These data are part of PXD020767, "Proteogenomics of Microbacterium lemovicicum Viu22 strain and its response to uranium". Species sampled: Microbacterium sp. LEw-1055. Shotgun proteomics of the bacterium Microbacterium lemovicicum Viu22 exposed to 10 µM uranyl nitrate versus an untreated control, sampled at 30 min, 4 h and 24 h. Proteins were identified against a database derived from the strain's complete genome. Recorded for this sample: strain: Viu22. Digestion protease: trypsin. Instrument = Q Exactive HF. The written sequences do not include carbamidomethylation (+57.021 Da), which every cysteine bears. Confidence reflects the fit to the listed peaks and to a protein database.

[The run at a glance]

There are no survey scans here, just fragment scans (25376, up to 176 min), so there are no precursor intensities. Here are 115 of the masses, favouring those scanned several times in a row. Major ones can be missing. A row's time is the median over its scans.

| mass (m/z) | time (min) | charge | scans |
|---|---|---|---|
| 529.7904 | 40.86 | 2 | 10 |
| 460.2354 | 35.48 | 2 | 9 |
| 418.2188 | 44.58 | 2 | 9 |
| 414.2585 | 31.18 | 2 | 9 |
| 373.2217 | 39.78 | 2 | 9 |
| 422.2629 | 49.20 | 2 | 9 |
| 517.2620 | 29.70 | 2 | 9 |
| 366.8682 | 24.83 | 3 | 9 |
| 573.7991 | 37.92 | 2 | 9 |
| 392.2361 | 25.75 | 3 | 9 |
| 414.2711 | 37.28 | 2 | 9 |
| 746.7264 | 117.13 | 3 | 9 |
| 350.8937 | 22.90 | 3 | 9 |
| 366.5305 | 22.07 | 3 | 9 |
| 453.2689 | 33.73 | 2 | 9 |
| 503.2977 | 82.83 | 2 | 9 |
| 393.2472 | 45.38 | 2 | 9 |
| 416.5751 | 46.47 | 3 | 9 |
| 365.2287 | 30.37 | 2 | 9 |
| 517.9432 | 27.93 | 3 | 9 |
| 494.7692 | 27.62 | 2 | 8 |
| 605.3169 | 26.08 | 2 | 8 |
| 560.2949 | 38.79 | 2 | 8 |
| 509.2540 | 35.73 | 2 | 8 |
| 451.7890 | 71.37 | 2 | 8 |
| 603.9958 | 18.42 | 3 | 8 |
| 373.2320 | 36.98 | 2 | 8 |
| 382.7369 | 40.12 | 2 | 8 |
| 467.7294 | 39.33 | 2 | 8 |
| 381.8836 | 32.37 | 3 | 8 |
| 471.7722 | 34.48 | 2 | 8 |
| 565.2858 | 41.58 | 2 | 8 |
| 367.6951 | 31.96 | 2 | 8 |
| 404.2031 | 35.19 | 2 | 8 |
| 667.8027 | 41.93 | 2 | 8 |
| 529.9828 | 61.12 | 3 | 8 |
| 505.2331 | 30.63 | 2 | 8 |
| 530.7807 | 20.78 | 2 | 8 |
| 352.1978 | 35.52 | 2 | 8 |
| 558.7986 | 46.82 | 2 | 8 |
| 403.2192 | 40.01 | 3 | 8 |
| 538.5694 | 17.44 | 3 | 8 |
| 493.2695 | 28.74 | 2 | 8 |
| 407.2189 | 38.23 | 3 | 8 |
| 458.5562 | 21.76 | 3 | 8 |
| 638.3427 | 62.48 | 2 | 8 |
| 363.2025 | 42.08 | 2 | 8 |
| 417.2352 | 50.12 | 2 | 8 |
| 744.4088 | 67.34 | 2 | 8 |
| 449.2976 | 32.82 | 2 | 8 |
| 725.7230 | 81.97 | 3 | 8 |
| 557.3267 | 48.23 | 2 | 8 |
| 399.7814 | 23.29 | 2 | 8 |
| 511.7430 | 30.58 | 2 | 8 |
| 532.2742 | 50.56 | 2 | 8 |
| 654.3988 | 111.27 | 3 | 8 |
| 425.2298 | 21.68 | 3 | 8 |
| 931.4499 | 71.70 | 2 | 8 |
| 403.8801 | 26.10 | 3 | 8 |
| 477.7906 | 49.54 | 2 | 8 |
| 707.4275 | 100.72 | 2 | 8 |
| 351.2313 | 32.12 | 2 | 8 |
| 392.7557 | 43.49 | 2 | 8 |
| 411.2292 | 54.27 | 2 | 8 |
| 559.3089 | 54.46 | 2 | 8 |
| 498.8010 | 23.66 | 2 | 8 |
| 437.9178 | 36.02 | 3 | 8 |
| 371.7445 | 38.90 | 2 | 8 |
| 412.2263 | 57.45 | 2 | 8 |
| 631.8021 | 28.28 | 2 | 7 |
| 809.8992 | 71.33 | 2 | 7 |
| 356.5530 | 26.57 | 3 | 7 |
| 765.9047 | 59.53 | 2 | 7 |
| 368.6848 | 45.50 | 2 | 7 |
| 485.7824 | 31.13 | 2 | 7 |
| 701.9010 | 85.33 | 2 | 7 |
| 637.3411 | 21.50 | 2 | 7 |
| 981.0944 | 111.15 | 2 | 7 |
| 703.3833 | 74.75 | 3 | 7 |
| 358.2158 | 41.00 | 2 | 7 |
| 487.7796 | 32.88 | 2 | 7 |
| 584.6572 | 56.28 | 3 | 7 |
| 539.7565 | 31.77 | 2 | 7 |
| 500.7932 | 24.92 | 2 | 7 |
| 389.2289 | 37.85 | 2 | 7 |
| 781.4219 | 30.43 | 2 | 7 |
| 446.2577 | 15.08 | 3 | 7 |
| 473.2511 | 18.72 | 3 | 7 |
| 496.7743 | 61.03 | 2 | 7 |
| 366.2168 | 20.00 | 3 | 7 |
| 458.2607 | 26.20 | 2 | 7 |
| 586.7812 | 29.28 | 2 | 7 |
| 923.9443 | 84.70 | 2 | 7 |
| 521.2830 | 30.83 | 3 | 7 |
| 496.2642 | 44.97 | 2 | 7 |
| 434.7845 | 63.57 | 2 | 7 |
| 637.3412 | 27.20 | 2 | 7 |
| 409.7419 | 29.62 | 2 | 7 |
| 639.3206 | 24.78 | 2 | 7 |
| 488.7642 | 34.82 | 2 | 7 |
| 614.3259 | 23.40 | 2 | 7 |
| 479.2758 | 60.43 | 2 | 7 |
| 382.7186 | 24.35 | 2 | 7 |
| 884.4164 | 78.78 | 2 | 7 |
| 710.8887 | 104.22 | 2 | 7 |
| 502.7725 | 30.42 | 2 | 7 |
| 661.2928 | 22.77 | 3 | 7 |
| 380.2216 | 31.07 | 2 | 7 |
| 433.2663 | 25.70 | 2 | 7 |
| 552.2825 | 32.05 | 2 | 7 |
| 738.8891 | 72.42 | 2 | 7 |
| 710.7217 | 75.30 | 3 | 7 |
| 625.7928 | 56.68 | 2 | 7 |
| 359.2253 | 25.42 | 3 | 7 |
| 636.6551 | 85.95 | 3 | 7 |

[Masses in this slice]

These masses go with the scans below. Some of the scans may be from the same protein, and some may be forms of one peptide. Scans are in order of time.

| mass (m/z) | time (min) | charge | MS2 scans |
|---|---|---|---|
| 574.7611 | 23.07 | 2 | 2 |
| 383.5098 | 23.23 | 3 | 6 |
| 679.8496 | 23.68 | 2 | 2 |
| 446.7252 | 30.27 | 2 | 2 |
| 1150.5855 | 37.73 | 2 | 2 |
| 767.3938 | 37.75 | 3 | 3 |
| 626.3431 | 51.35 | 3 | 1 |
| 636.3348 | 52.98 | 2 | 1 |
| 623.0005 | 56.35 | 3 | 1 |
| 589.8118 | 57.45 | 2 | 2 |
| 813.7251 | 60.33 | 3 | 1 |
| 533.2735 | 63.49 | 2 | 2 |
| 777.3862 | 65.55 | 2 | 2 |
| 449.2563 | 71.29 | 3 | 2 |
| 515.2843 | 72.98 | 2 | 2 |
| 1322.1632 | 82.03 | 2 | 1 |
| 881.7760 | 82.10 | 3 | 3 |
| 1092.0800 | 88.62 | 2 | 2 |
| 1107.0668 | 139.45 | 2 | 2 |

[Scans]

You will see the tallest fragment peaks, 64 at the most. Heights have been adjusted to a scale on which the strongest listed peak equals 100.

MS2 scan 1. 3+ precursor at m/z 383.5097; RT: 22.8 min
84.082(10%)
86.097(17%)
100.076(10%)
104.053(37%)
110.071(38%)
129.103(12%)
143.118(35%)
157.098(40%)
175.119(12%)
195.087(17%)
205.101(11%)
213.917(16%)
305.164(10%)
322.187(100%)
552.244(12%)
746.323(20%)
Assigned peaks: y1 +R at 175.119, y2 +F at 322.187, y4 +DD at 552.244, y6 +GH at 746.323, y2-17 at 305.164, a2 at 143.118, internal GH at 195.087, Imm-M at 104.053, Imm-H at 110.071
Proposed sequence: VATMGHDDFR 0.90

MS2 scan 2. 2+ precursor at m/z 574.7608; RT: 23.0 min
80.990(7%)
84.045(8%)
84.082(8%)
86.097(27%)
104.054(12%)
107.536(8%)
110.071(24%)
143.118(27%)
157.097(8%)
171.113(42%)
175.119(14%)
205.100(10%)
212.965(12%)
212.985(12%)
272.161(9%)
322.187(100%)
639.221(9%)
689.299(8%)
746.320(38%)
Same neutral mass as scan 1, at another charge and at about the same time. The peaks in common include scan 1's y1, y2 and y6.
Assigned peaks: y1 +R at 175.119, y2 +F at 322.187, y5 +HDD at 689.299, y6 +G at 746.320, b2 +VA at 171.113, b3 +T at 272.161, a2 at 143.118, Imm-M at 104.054, Imm-H at 110.071
Proposed sequence: VATMGHDDFR 0.99

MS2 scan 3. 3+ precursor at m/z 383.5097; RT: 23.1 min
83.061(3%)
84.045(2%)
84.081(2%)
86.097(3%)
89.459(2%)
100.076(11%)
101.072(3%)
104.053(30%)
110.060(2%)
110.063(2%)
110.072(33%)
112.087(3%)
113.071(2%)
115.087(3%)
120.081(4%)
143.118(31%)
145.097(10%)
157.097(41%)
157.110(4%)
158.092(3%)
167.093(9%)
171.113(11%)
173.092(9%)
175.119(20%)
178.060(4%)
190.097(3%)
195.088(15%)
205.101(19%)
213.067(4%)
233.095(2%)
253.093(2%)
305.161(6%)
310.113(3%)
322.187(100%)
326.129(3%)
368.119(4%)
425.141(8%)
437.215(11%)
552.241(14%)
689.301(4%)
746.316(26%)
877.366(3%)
Same precursor as scan 1 and at about the same time. The peaks in common include that scan's y1, y2, y4 and y6.
Assigned peaks: y1 +R at 175.119, y2 +F at 322.187, y3 +D at 437.215, y4 +D at 552.241, y5 +H at 689.301, y6 +G at 746.316, y7 +M at 877.366, b2 +VA at 171.113, y1-18 at 157.110, y1-17 at 158.092, y2-17 at 305.161, a2 at 143.118, internal AT-28 at 145.097, internal GH-28 at 167.093, internal AT at 173.092, internal GH at 195.088, internal TM-28 at 205.101, internal TM at 233.095, internal HD at 253.093, internal GHD at 310.113, internal MGH at 326.129, internal HDD at 368.119, internal GHDD at 425.141, Imm-M at 104.053, Imm-H at 110.072, Imm-R-17 at 112.087, Imm-F at 120.081
Proposed sequence: VATMGHDDFR 0.99

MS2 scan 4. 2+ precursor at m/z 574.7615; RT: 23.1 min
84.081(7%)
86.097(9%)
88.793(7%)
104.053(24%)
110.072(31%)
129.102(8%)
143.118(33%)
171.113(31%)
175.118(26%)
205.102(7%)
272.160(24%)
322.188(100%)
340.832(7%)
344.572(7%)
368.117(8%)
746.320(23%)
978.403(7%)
Same neutral mass as scan 1, at another charge and at about the same time. The peaks in common include that scan's y1, y2 and y6.
Assigned peaks: y1 +R at 175.118, y2 +F at 322.188, y6 at 746.320, y8 +TM at 978.403, b2 +VA at 171.113, b3 +T at 272.160, a2 at 143.118, internal HDD at 368.117, Imm-M at 104.053, Imm-H at 110.072
Proposed sequence: VATMGHDDFR 0.99

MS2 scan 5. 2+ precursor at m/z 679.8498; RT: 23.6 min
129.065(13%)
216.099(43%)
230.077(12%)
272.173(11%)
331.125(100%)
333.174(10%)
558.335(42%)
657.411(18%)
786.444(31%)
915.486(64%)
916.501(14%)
Assigned peaks: y2 +PR at 272.173, y5 +GKT at 558.335, y6 +V at 657.411, y7 +E at 786.444, y8 +E at 915.486, b2 +TN at 216.099, b3 +D at 331.125, internal ND at 230.077
Proposed sequence: TNDIEEVGKTPR 0.99
From: Alanine--tRNA ligase (alaS, A0A4Y3QL16, Microbacterium testaceum)

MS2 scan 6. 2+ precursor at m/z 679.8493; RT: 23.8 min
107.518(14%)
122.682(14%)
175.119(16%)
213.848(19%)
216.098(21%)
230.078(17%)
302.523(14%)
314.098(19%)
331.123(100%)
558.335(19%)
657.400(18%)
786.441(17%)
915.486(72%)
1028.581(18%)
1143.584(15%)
The same precursor as scan 5 and at about the same time. Recurring here: that scan's b2, b3, y5, y6, y7 and y8.
Assigned peaks: y1 +R at 175.119, y5 at 558.335, y6 +V at 657.400, y7 +E at 786.441, y8 +E at 915.486, y9 +I at 1028.581, y10 +D at 1143.584, b2 +TN at 216.098, b3 +D at 331.123, b3-17 at 314.098, internal ND at 230.078
Proposed sequence: TNDIEEVGKTPR 0.99
From: Alanine--tRNA ligase (alaS, A0A4Y3QL16, Microbacterium testaceum)

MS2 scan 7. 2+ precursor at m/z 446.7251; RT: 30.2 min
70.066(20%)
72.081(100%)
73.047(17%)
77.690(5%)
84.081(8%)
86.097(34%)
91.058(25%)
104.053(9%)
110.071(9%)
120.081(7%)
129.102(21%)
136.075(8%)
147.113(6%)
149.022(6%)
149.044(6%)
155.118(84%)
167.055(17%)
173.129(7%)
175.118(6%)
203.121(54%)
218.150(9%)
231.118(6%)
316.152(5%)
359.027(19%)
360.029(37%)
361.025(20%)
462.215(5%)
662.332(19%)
Assigned peaks: y1 +K at 147.113, y2 +A at 218.150, y4 +DE at 462.215, y6 +SL at 662.332, b2 +VM at 231.118, y1-18 at 129.102, a2 at 203.121, internal SLD at 316.152, Imm-V at 72.081, Imm-K-17 at 84.081, Imm-L/I at 86.097, Imm-M at 104.053
Proposed sequence: VMSLDEAK 0.98
From: Alanine--tRNA ligase (alaS, A0A4Y3QL16, Microbacterium testaceum)

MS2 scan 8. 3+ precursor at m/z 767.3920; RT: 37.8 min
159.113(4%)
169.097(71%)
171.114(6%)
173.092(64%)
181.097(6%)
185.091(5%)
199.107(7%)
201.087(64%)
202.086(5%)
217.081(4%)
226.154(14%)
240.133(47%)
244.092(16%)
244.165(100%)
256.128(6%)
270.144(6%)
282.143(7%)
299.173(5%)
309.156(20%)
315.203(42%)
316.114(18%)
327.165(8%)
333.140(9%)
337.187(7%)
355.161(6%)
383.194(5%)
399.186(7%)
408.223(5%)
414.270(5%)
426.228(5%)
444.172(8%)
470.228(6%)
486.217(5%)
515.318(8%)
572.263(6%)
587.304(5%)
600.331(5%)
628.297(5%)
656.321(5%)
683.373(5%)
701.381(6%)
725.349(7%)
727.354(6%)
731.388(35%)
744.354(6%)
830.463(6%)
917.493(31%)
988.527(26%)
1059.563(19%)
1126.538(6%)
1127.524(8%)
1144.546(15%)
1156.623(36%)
Assigned peaks: y2 +PK at 244.165, y3 +A at 315.203, y4 +V at 414.270, y5 +T at 515.318, y7 +SE at 731.388, y8 +V at 830.463, y9 +S at 917.493, y10 +A at 988.527, y11 +A at 1059.563, y12 +P at 1156.623, b2 +AE at 201.087, b3 +D at 316.114, b4 +Q at 444.172, b5 +K at 572.263, b11 at 1144.546, y2-18 at 226.154, b11-18 at 1126.538, b11-17 at 1127.524, a2 at 173.092, internal PA at 169.097, internal VA at 171.114, internal PT-18 at 181.097, internal PT at 199.107, internal SE at 217.081, internal PAA at 240.133, internal DQ at 244.092, internal ATP at 270.144, internal PAAS at 327.165
Proposed sequence: AEDQKPTTTATPAASVSETVAPK 0.99

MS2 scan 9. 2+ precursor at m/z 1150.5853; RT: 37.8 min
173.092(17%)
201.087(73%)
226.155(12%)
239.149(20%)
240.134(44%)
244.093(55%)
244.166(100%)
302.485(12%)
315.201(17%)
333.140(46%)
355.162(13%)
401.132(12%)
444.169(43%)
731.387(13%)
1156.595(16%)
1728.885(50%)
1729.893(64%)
Same neutral mass as scan 8, at another charge and at about the same time. Recurring here: scan 8's b2, b4, y2, y3 and y7.
Assigned peaks: y2 +PK at 244.166, y3 +A at 315.201, y7 at 731.387, y12 at 1156.595, y18 at 1728.885, b2 +AE at 201.087, b4 +DQ at 444.169, y2-18 at 226.155, a2 at 173.092, internal PAA at 240.134, internal DQ at 244.093, y18 isotope at 1729.893
Proposed sequence: AEDQKPTTTATPAASVSETVAPK 0.90

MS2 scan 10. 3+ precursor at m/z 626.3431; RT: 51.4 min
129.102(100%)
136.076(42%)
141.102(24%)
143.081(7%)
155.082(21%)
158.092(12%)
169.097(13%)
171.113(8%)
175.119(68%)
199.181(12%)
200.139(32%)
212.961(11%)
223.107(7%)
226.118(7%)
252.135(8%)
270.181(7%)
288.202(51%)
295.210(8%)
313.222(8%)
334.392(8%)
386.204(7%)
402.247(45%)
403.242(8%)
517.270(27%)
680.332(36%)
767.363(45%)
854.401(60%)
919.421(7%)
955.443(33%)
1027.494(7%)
Assigned peaks: y1 +R at 175.119, y3 +QV at 402.247, y4 +D at 517.270, y5 +Y at 680.332, y6 +S at 767.363, y7 +S at 854.401, y8 +T at 955.443, b2 +AK at 200.139, b3 +I at 313.222, y1-17 at 158.092, b3-18 at 295.210, internal PA-28 at 141.102, internal GP at 155.082, internal PA at 169.097, internal VA at 171.113, internal GPA at 226.118, Imm-Y at 136.076
Proposed sequence: AKIVATLGPATSSYDQVR 0.99

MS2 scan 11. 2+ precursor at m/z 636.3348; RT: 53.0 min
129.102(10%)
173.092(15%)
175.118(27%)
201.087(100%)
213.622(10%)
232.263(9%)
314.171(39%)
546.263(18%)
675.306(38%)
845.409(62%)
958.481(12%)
Assigned peaks: y1 +R at 175.118, y5 at 546.263, y6 +E at 675.306, y8 +GI at 845.409, b2 +AE at 201.087, b3 +L at 314.171, a2 at 173.092
Proposed sequence: AELLGIEGGQER 0.99

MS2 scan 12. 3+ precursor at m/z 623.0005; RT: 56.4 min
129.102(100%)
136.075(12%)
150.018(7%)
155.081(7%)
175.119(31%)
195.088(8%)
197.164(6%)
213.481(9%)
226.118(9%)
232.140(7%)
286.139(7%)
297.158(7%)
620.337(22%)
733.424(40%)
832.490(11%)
Assigned peaks: y1 +R at 175.119, y2 +G at 232.140, y6 at 620.337, y7 +L at 733.424, y8 +V at 832.490, internal PGA at 226.118, internal IDG at 286.139, internal PGAA at 297.158
Proposed sequence: KIDGMPGAAGHVLSTSLGR 0.90

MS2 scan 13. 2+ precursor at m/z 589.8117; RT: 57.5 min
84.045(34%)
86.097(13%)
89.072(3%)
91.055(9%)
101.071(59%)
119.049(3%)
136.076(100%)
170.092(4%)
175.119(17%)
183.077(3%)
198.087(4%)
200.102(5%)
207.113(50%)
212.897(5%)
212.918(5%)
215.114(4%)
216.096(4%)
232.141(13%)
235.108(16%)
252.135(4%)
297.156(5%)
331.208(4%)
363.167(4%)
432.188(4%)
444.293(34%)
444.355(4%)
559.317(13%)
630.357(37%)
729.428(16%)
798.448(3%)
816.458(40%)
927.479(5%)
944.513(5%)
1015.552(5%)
Assigned peaks: y1 +R at 175.119, y2 +G at 232.141, y3 +V at 331.208, y4 +L at 444.293, y5 +D at 559.317, y6 +A at 630.357, y7 +V at 729.428, y8 +S at 816.458, y9 +Q at 944.513, y10 +A at 1015.552, b2 +YA at 235.108, b3 +Q at 363.167, y2-17 at 215.114, y8-18 at 798.448, b4-18 at 432.188, a2 at 207.113, internal QS-18 at 198.087, internal AQ at 200.102, internal QS at 216.096, Imm-Q-17 at 84.045, Imm-L/I at 86.097, Imm-Q at 101.071, Imm-Y at 136.076
Proposed sequence: YAQSVADLVGR 0.99

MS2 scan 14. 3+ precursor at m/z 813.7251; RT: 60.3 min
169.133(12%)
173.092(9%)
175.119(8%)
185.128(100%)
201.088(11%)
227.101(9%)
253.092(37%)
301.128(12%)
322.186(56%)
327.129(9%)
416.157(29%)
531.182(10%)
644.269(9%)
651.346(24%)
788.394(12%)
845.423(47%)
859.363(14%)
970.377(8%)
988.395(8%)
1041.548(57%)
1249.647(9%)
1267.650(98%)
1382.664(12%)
Assigned peaks: y1 +R at 175.119, y2 +F at 322.186, y5 +SIE at 651.346, y6 +H at 788.394, y7 +G at 845.423, y9 +PV at 1041.548, y11 +PE at 1267.650, y12 +D at 1382.664, b2 +IA at 185.128, y11-18 at 1249.647, internal AE-28 at 173.092, internal AE at 201.088, internal PE at 227.101, internal HD at 253.092, internal YH at 301.128, internal DYH at 416.157, internal DYHD at 531.182
Proposed sequence: IAEGGTLDYHDPEPVGHSIEFR 0.90

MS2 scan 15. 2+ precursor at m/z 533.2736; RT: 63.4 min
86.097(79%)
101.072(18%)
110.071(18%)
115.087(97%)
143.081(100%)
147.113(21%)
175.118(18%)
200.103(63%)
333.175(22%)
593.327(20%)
Assigned peaks: y1 +K at 147.113, y3 +GE at 333.175, y5 +LF at 593.327, b2 +AA at 143.081, b3 +G at 200.103, a2 at 115.087, Imm-L/I at 86.097
Proposed sequence: AAGAMALFGEK 0.99
From: Alanine--tRNA ligase (alaS, A0A4Y3QL16, Microbacterium testaceum)

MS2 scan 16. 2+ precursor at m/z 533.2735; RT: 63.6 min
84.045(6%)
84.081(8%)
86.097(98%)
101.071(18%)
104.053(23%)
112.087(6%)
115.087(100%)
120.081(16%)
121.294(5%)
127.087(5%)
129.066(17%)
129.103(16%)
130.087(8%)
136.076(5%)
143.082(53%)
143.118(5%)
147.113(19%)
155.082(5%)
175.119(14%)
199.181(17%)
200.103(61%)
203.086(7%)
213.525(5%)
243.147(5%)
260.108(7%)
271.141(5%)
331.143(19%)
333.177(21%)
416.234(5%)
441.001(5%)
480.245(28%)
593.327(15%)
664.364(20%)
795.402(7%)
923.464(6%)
The same precursor as scan 15 and at about the same time. The peaks in common include that scan's b2, b3, y1, y3 and y5.
Assigned peaks: y1 +K at 147.113, y3 +GE at 333.177, y4 +F at 480.245, y5 +L at 593.327, y6 +A at 664.364, y7 +M at 795.402, y9 +GA at 923.464, b2 +AA at 143.082, b3 +G at 200.103, b4 +A at 271.141, y1-18 at 129.103, y1-17 at 130.087, a2 at 115.087, a4 at 243.147, internal AG-28 at 101.071, internal AG at 129.066, internal AM at 203.086, internal GAM at 260.108, internal AGAM at 331.143, Imm-E-18 at 84.045, Imm-K-17 at 84.081, Imm-L/I at 86.097, Imm-M at 104.053, Imm-F at 120.081
Proposed sequence: AAGAMALFGEK 0.99
From: Alanine--tRNA ligase (alaS, A0A4Y3QL16, Microbacterium testaceum)

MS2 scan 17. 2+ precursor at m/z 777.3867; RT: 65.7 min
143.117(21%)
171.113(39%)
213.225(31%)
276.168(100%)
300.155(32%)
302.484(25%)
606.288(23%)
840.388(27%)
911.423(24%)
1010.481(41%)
Assigned peaks: y2 +TR at 276.168, y6 at 606.288, y8 +YA at 840.388, y9 +A at 911.423, y10 +V at 1010.481, b2 +VA at 171.113, b3 +E at 300.155, a2 at 143.117
Proposed sequence: VAELMVAYAGGTDTR 0.99

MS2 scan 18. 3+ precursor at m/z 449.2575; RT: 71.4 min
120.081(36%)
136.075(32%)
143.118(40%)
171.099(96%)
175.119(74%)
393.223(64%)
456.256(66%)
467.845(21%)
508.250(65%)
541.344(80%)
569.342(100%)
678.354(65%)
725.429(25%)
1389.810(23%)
Assigned peaks: y1 +R at 175.119, y3 +AF at 393.223, y4 +D at 508.250, y6 +GL at 678.354, b4 at 456.256, b5 +L at 569.342, b7 +VG at 725.429, a5 at 541.344, Imm-F at 120.081
Proposed sequence: RVEALVGLDAFR 0.99
From: Alanine--tRNA ligase (alaS, A0A4Y3QL16, Microbacterium testaceum)

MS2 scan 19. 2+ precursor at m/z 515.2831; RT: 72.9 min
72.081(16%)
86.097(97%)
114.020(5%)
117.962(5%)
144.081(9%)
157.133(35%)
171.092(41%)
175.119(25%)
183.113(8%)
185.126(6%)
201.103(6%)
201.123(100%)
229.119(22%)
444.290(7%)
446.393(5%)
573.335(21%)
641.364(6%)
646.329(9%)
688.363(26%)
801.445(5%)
Assigned peaks: y1 +R at 175.119, y4 +GVI at 444.290, y5 +E at 573.335, y6 +D at 688.363, y7 +L at 801.445, b2 +DL at 229.119, a2 at 201.123, Imm-V at 72.081, Imm-L/I at 86.097
Proposed sequence: DLLDEGVIR 0.99

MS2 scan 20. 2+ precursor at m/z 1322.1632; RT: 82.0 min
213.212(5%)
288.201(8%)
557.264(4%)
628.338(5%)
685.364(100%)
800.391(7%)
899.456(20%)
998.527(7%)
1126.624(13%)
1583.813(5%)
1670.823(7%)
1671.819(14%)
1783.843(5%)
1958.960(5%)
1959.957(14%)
Assigned peaks: y2 +IR at 288.201, y6 at 628.338, y7 +G at 685.364, y8 +D at 800.391, y9 +V at 899.456, y10 +V at 998.527, y11 +K at 1126.624, y16 at 1583.813, y17 +S at 1670.823, b20 at 1958.960, b6-18 at 557.264, y17 isotope at 1671.819
Proposed sequence: SLSATDVADLSGDDAVKVVDGPGGEIR 0.90

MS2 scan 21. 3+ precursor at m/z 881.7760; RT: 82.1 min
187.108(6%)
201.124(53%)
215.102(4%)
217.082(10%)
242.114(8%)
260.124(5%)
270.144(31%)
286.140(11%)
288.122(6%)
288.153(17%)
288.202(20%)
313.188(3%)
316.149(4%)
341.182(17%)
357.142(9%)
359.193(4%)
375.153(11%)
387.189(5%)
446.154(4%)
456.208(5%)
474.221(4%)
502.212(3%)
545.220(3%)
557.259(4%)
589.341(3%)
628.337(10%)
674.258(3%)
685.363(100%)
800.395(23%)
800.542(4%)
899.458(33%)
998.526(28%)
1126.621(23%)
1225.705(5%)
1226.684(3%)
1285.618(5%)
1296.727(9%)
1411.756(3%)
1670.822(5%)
The same neutral mass as scan 20, at another charge and at about the same time. Shared peaks include that scan's y2, y6, y7, y8, y9, y10, y11 and y17.
Assigned peaks: y2 +IR at 288.202, y6 at 628.337, y7 +G at 685.363, y8 +D at 800.395, y9 +V at 899.458, y10 +V at 998.526, y11 +K at 1126.621, y13 +AV at 1296.727, y14 +D at 1411.756, y17 +SGD at 1670.822, b2 +SL at 201.124, b3 +S at 288.153, b4 +A at 359.193, b3-18 at 270.144, b4-18 at 341.182, b6-18 at 557.259, internal DV-28 at 187.108, internal DV at 215.102, internal TD at 217.082, internal SAT-18 at 242.114, internal SAT at 260.124, internal DVA at 286.140, internal TDV at 316.149, internal SATD at 375.153, internal ATDV at 387.189
Proposed sequence: SLSATDVADLSGDDAVKVVDGPGGEIR 0.98

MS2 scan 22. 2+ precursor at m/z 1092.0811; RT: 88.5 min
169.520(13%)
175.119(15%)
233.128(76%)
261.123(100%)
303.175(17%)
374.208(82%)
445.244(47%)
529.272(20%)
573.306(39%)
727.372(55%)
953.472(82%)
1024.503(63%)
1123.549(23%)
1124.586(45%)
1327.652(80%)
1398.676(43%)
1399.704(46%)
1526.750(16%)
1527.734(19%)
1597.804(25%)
Assigned peaks: y1 +R at 175.119, y2 +Q at 303.175, y4 +PE at 529.272, y6 +PT at 727.372, y8 +PE at 953.472, y9 +A at 1024.503, y12 +GFV at 1327.652, y13 +A at 1398.676, y14 +Q at 1526.750, y15 +A at 1597.804, internal PY-28 at 233.128, internal PY at 261.123, internal PYL at 374.208, internal PYLA at 445.244
Proposed sequence: IVPYLAQAGFVAPEPTPEQR 0.99

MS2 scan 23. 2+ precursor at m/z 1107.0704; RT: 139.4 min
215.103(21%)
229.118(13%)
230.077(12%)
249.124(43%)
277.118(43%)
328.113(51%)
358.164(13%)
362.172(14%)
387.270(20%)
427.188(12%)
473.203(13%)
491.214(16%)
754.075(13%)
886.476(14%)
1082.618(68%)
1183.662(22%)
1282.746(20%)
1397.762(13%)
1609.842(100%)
Assigned peaks: y3 +LVR at 387.270, y10 at 1082.618, y11 +T at 1183.662, y12 +V at 1282.746, y13 +D at 1397.762, y15 +PD at 1609.842, b2 +EF at 277.118, b4 +VD at 491.214, b4-18 at 473.203, a2 at 249.124, internal VD at 215.103, internal DL at 229.118, internal PDD at 328.113, internal FVD at 362.172
Proposed sequence: EFVDLPDDVTPEAVLADLVR 0.90

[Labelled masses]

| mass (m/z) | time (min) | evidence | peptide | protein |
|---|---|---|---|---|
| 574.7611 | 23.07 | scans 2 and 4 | VATMGHDDFR | - |
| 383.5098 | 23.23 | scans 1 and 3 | VATMGHDDFR | - |
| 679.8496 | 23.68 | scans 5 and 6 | TNDIEEVGKTPR | alaS |
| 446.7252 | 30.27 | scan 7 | VMSLDEAK | alaS |
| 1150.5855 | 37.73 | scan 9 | AEDQKPTTTATPAASVSETVAPK | - |
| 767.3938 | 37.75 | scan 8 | AEDQKPTTTATPAASVSETVAPK | - |
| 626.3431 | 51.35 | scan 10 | AKIVATLGPATSSYDQVR | - |
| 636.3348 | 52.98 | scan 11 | AELLGIEGGQER | - |
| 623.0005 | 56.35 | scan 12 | KIDGMPGAAGHVLSTSLGR | - |
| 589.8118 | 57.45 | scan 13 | YAQSVADLVGR | - |
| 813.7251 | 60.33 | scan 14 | IAEGGTLDYHDPEPVGHSIEFR | - |
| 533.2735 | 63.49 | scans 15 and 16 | AAGAMALFGEK | alaS |
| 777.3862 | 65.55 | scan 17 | VAELMVAYAGGTDTR | - |
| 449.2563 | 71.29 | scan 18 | RVEALVGLDAFR | alaS |
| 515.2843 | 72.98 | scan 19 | DLLDEGVIR | - |
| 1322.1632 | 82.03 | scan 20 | SLSATDVADLSGDDAVKVVDGPGGEIR | - |
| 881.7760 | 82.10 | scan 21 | SLSATDVADLSGDDAVKVVDGPGGEIR | - |
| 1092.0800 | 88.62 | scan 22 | IVPYLAQAGFVAPEPTPEQR | - |
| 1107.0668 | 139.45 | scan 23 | EFVDLPDDVTPEAVLADLVR | - |

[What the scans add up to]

- Scans 5, 6, 7, 15, 16 and 18: 4 peptides of Alanine--tRNA ligase (alaS, A0A4Y3QL16, Microbacterium testaceum). These scans cover residues 68-79, 638-656 and 703-714 of its 889 residues.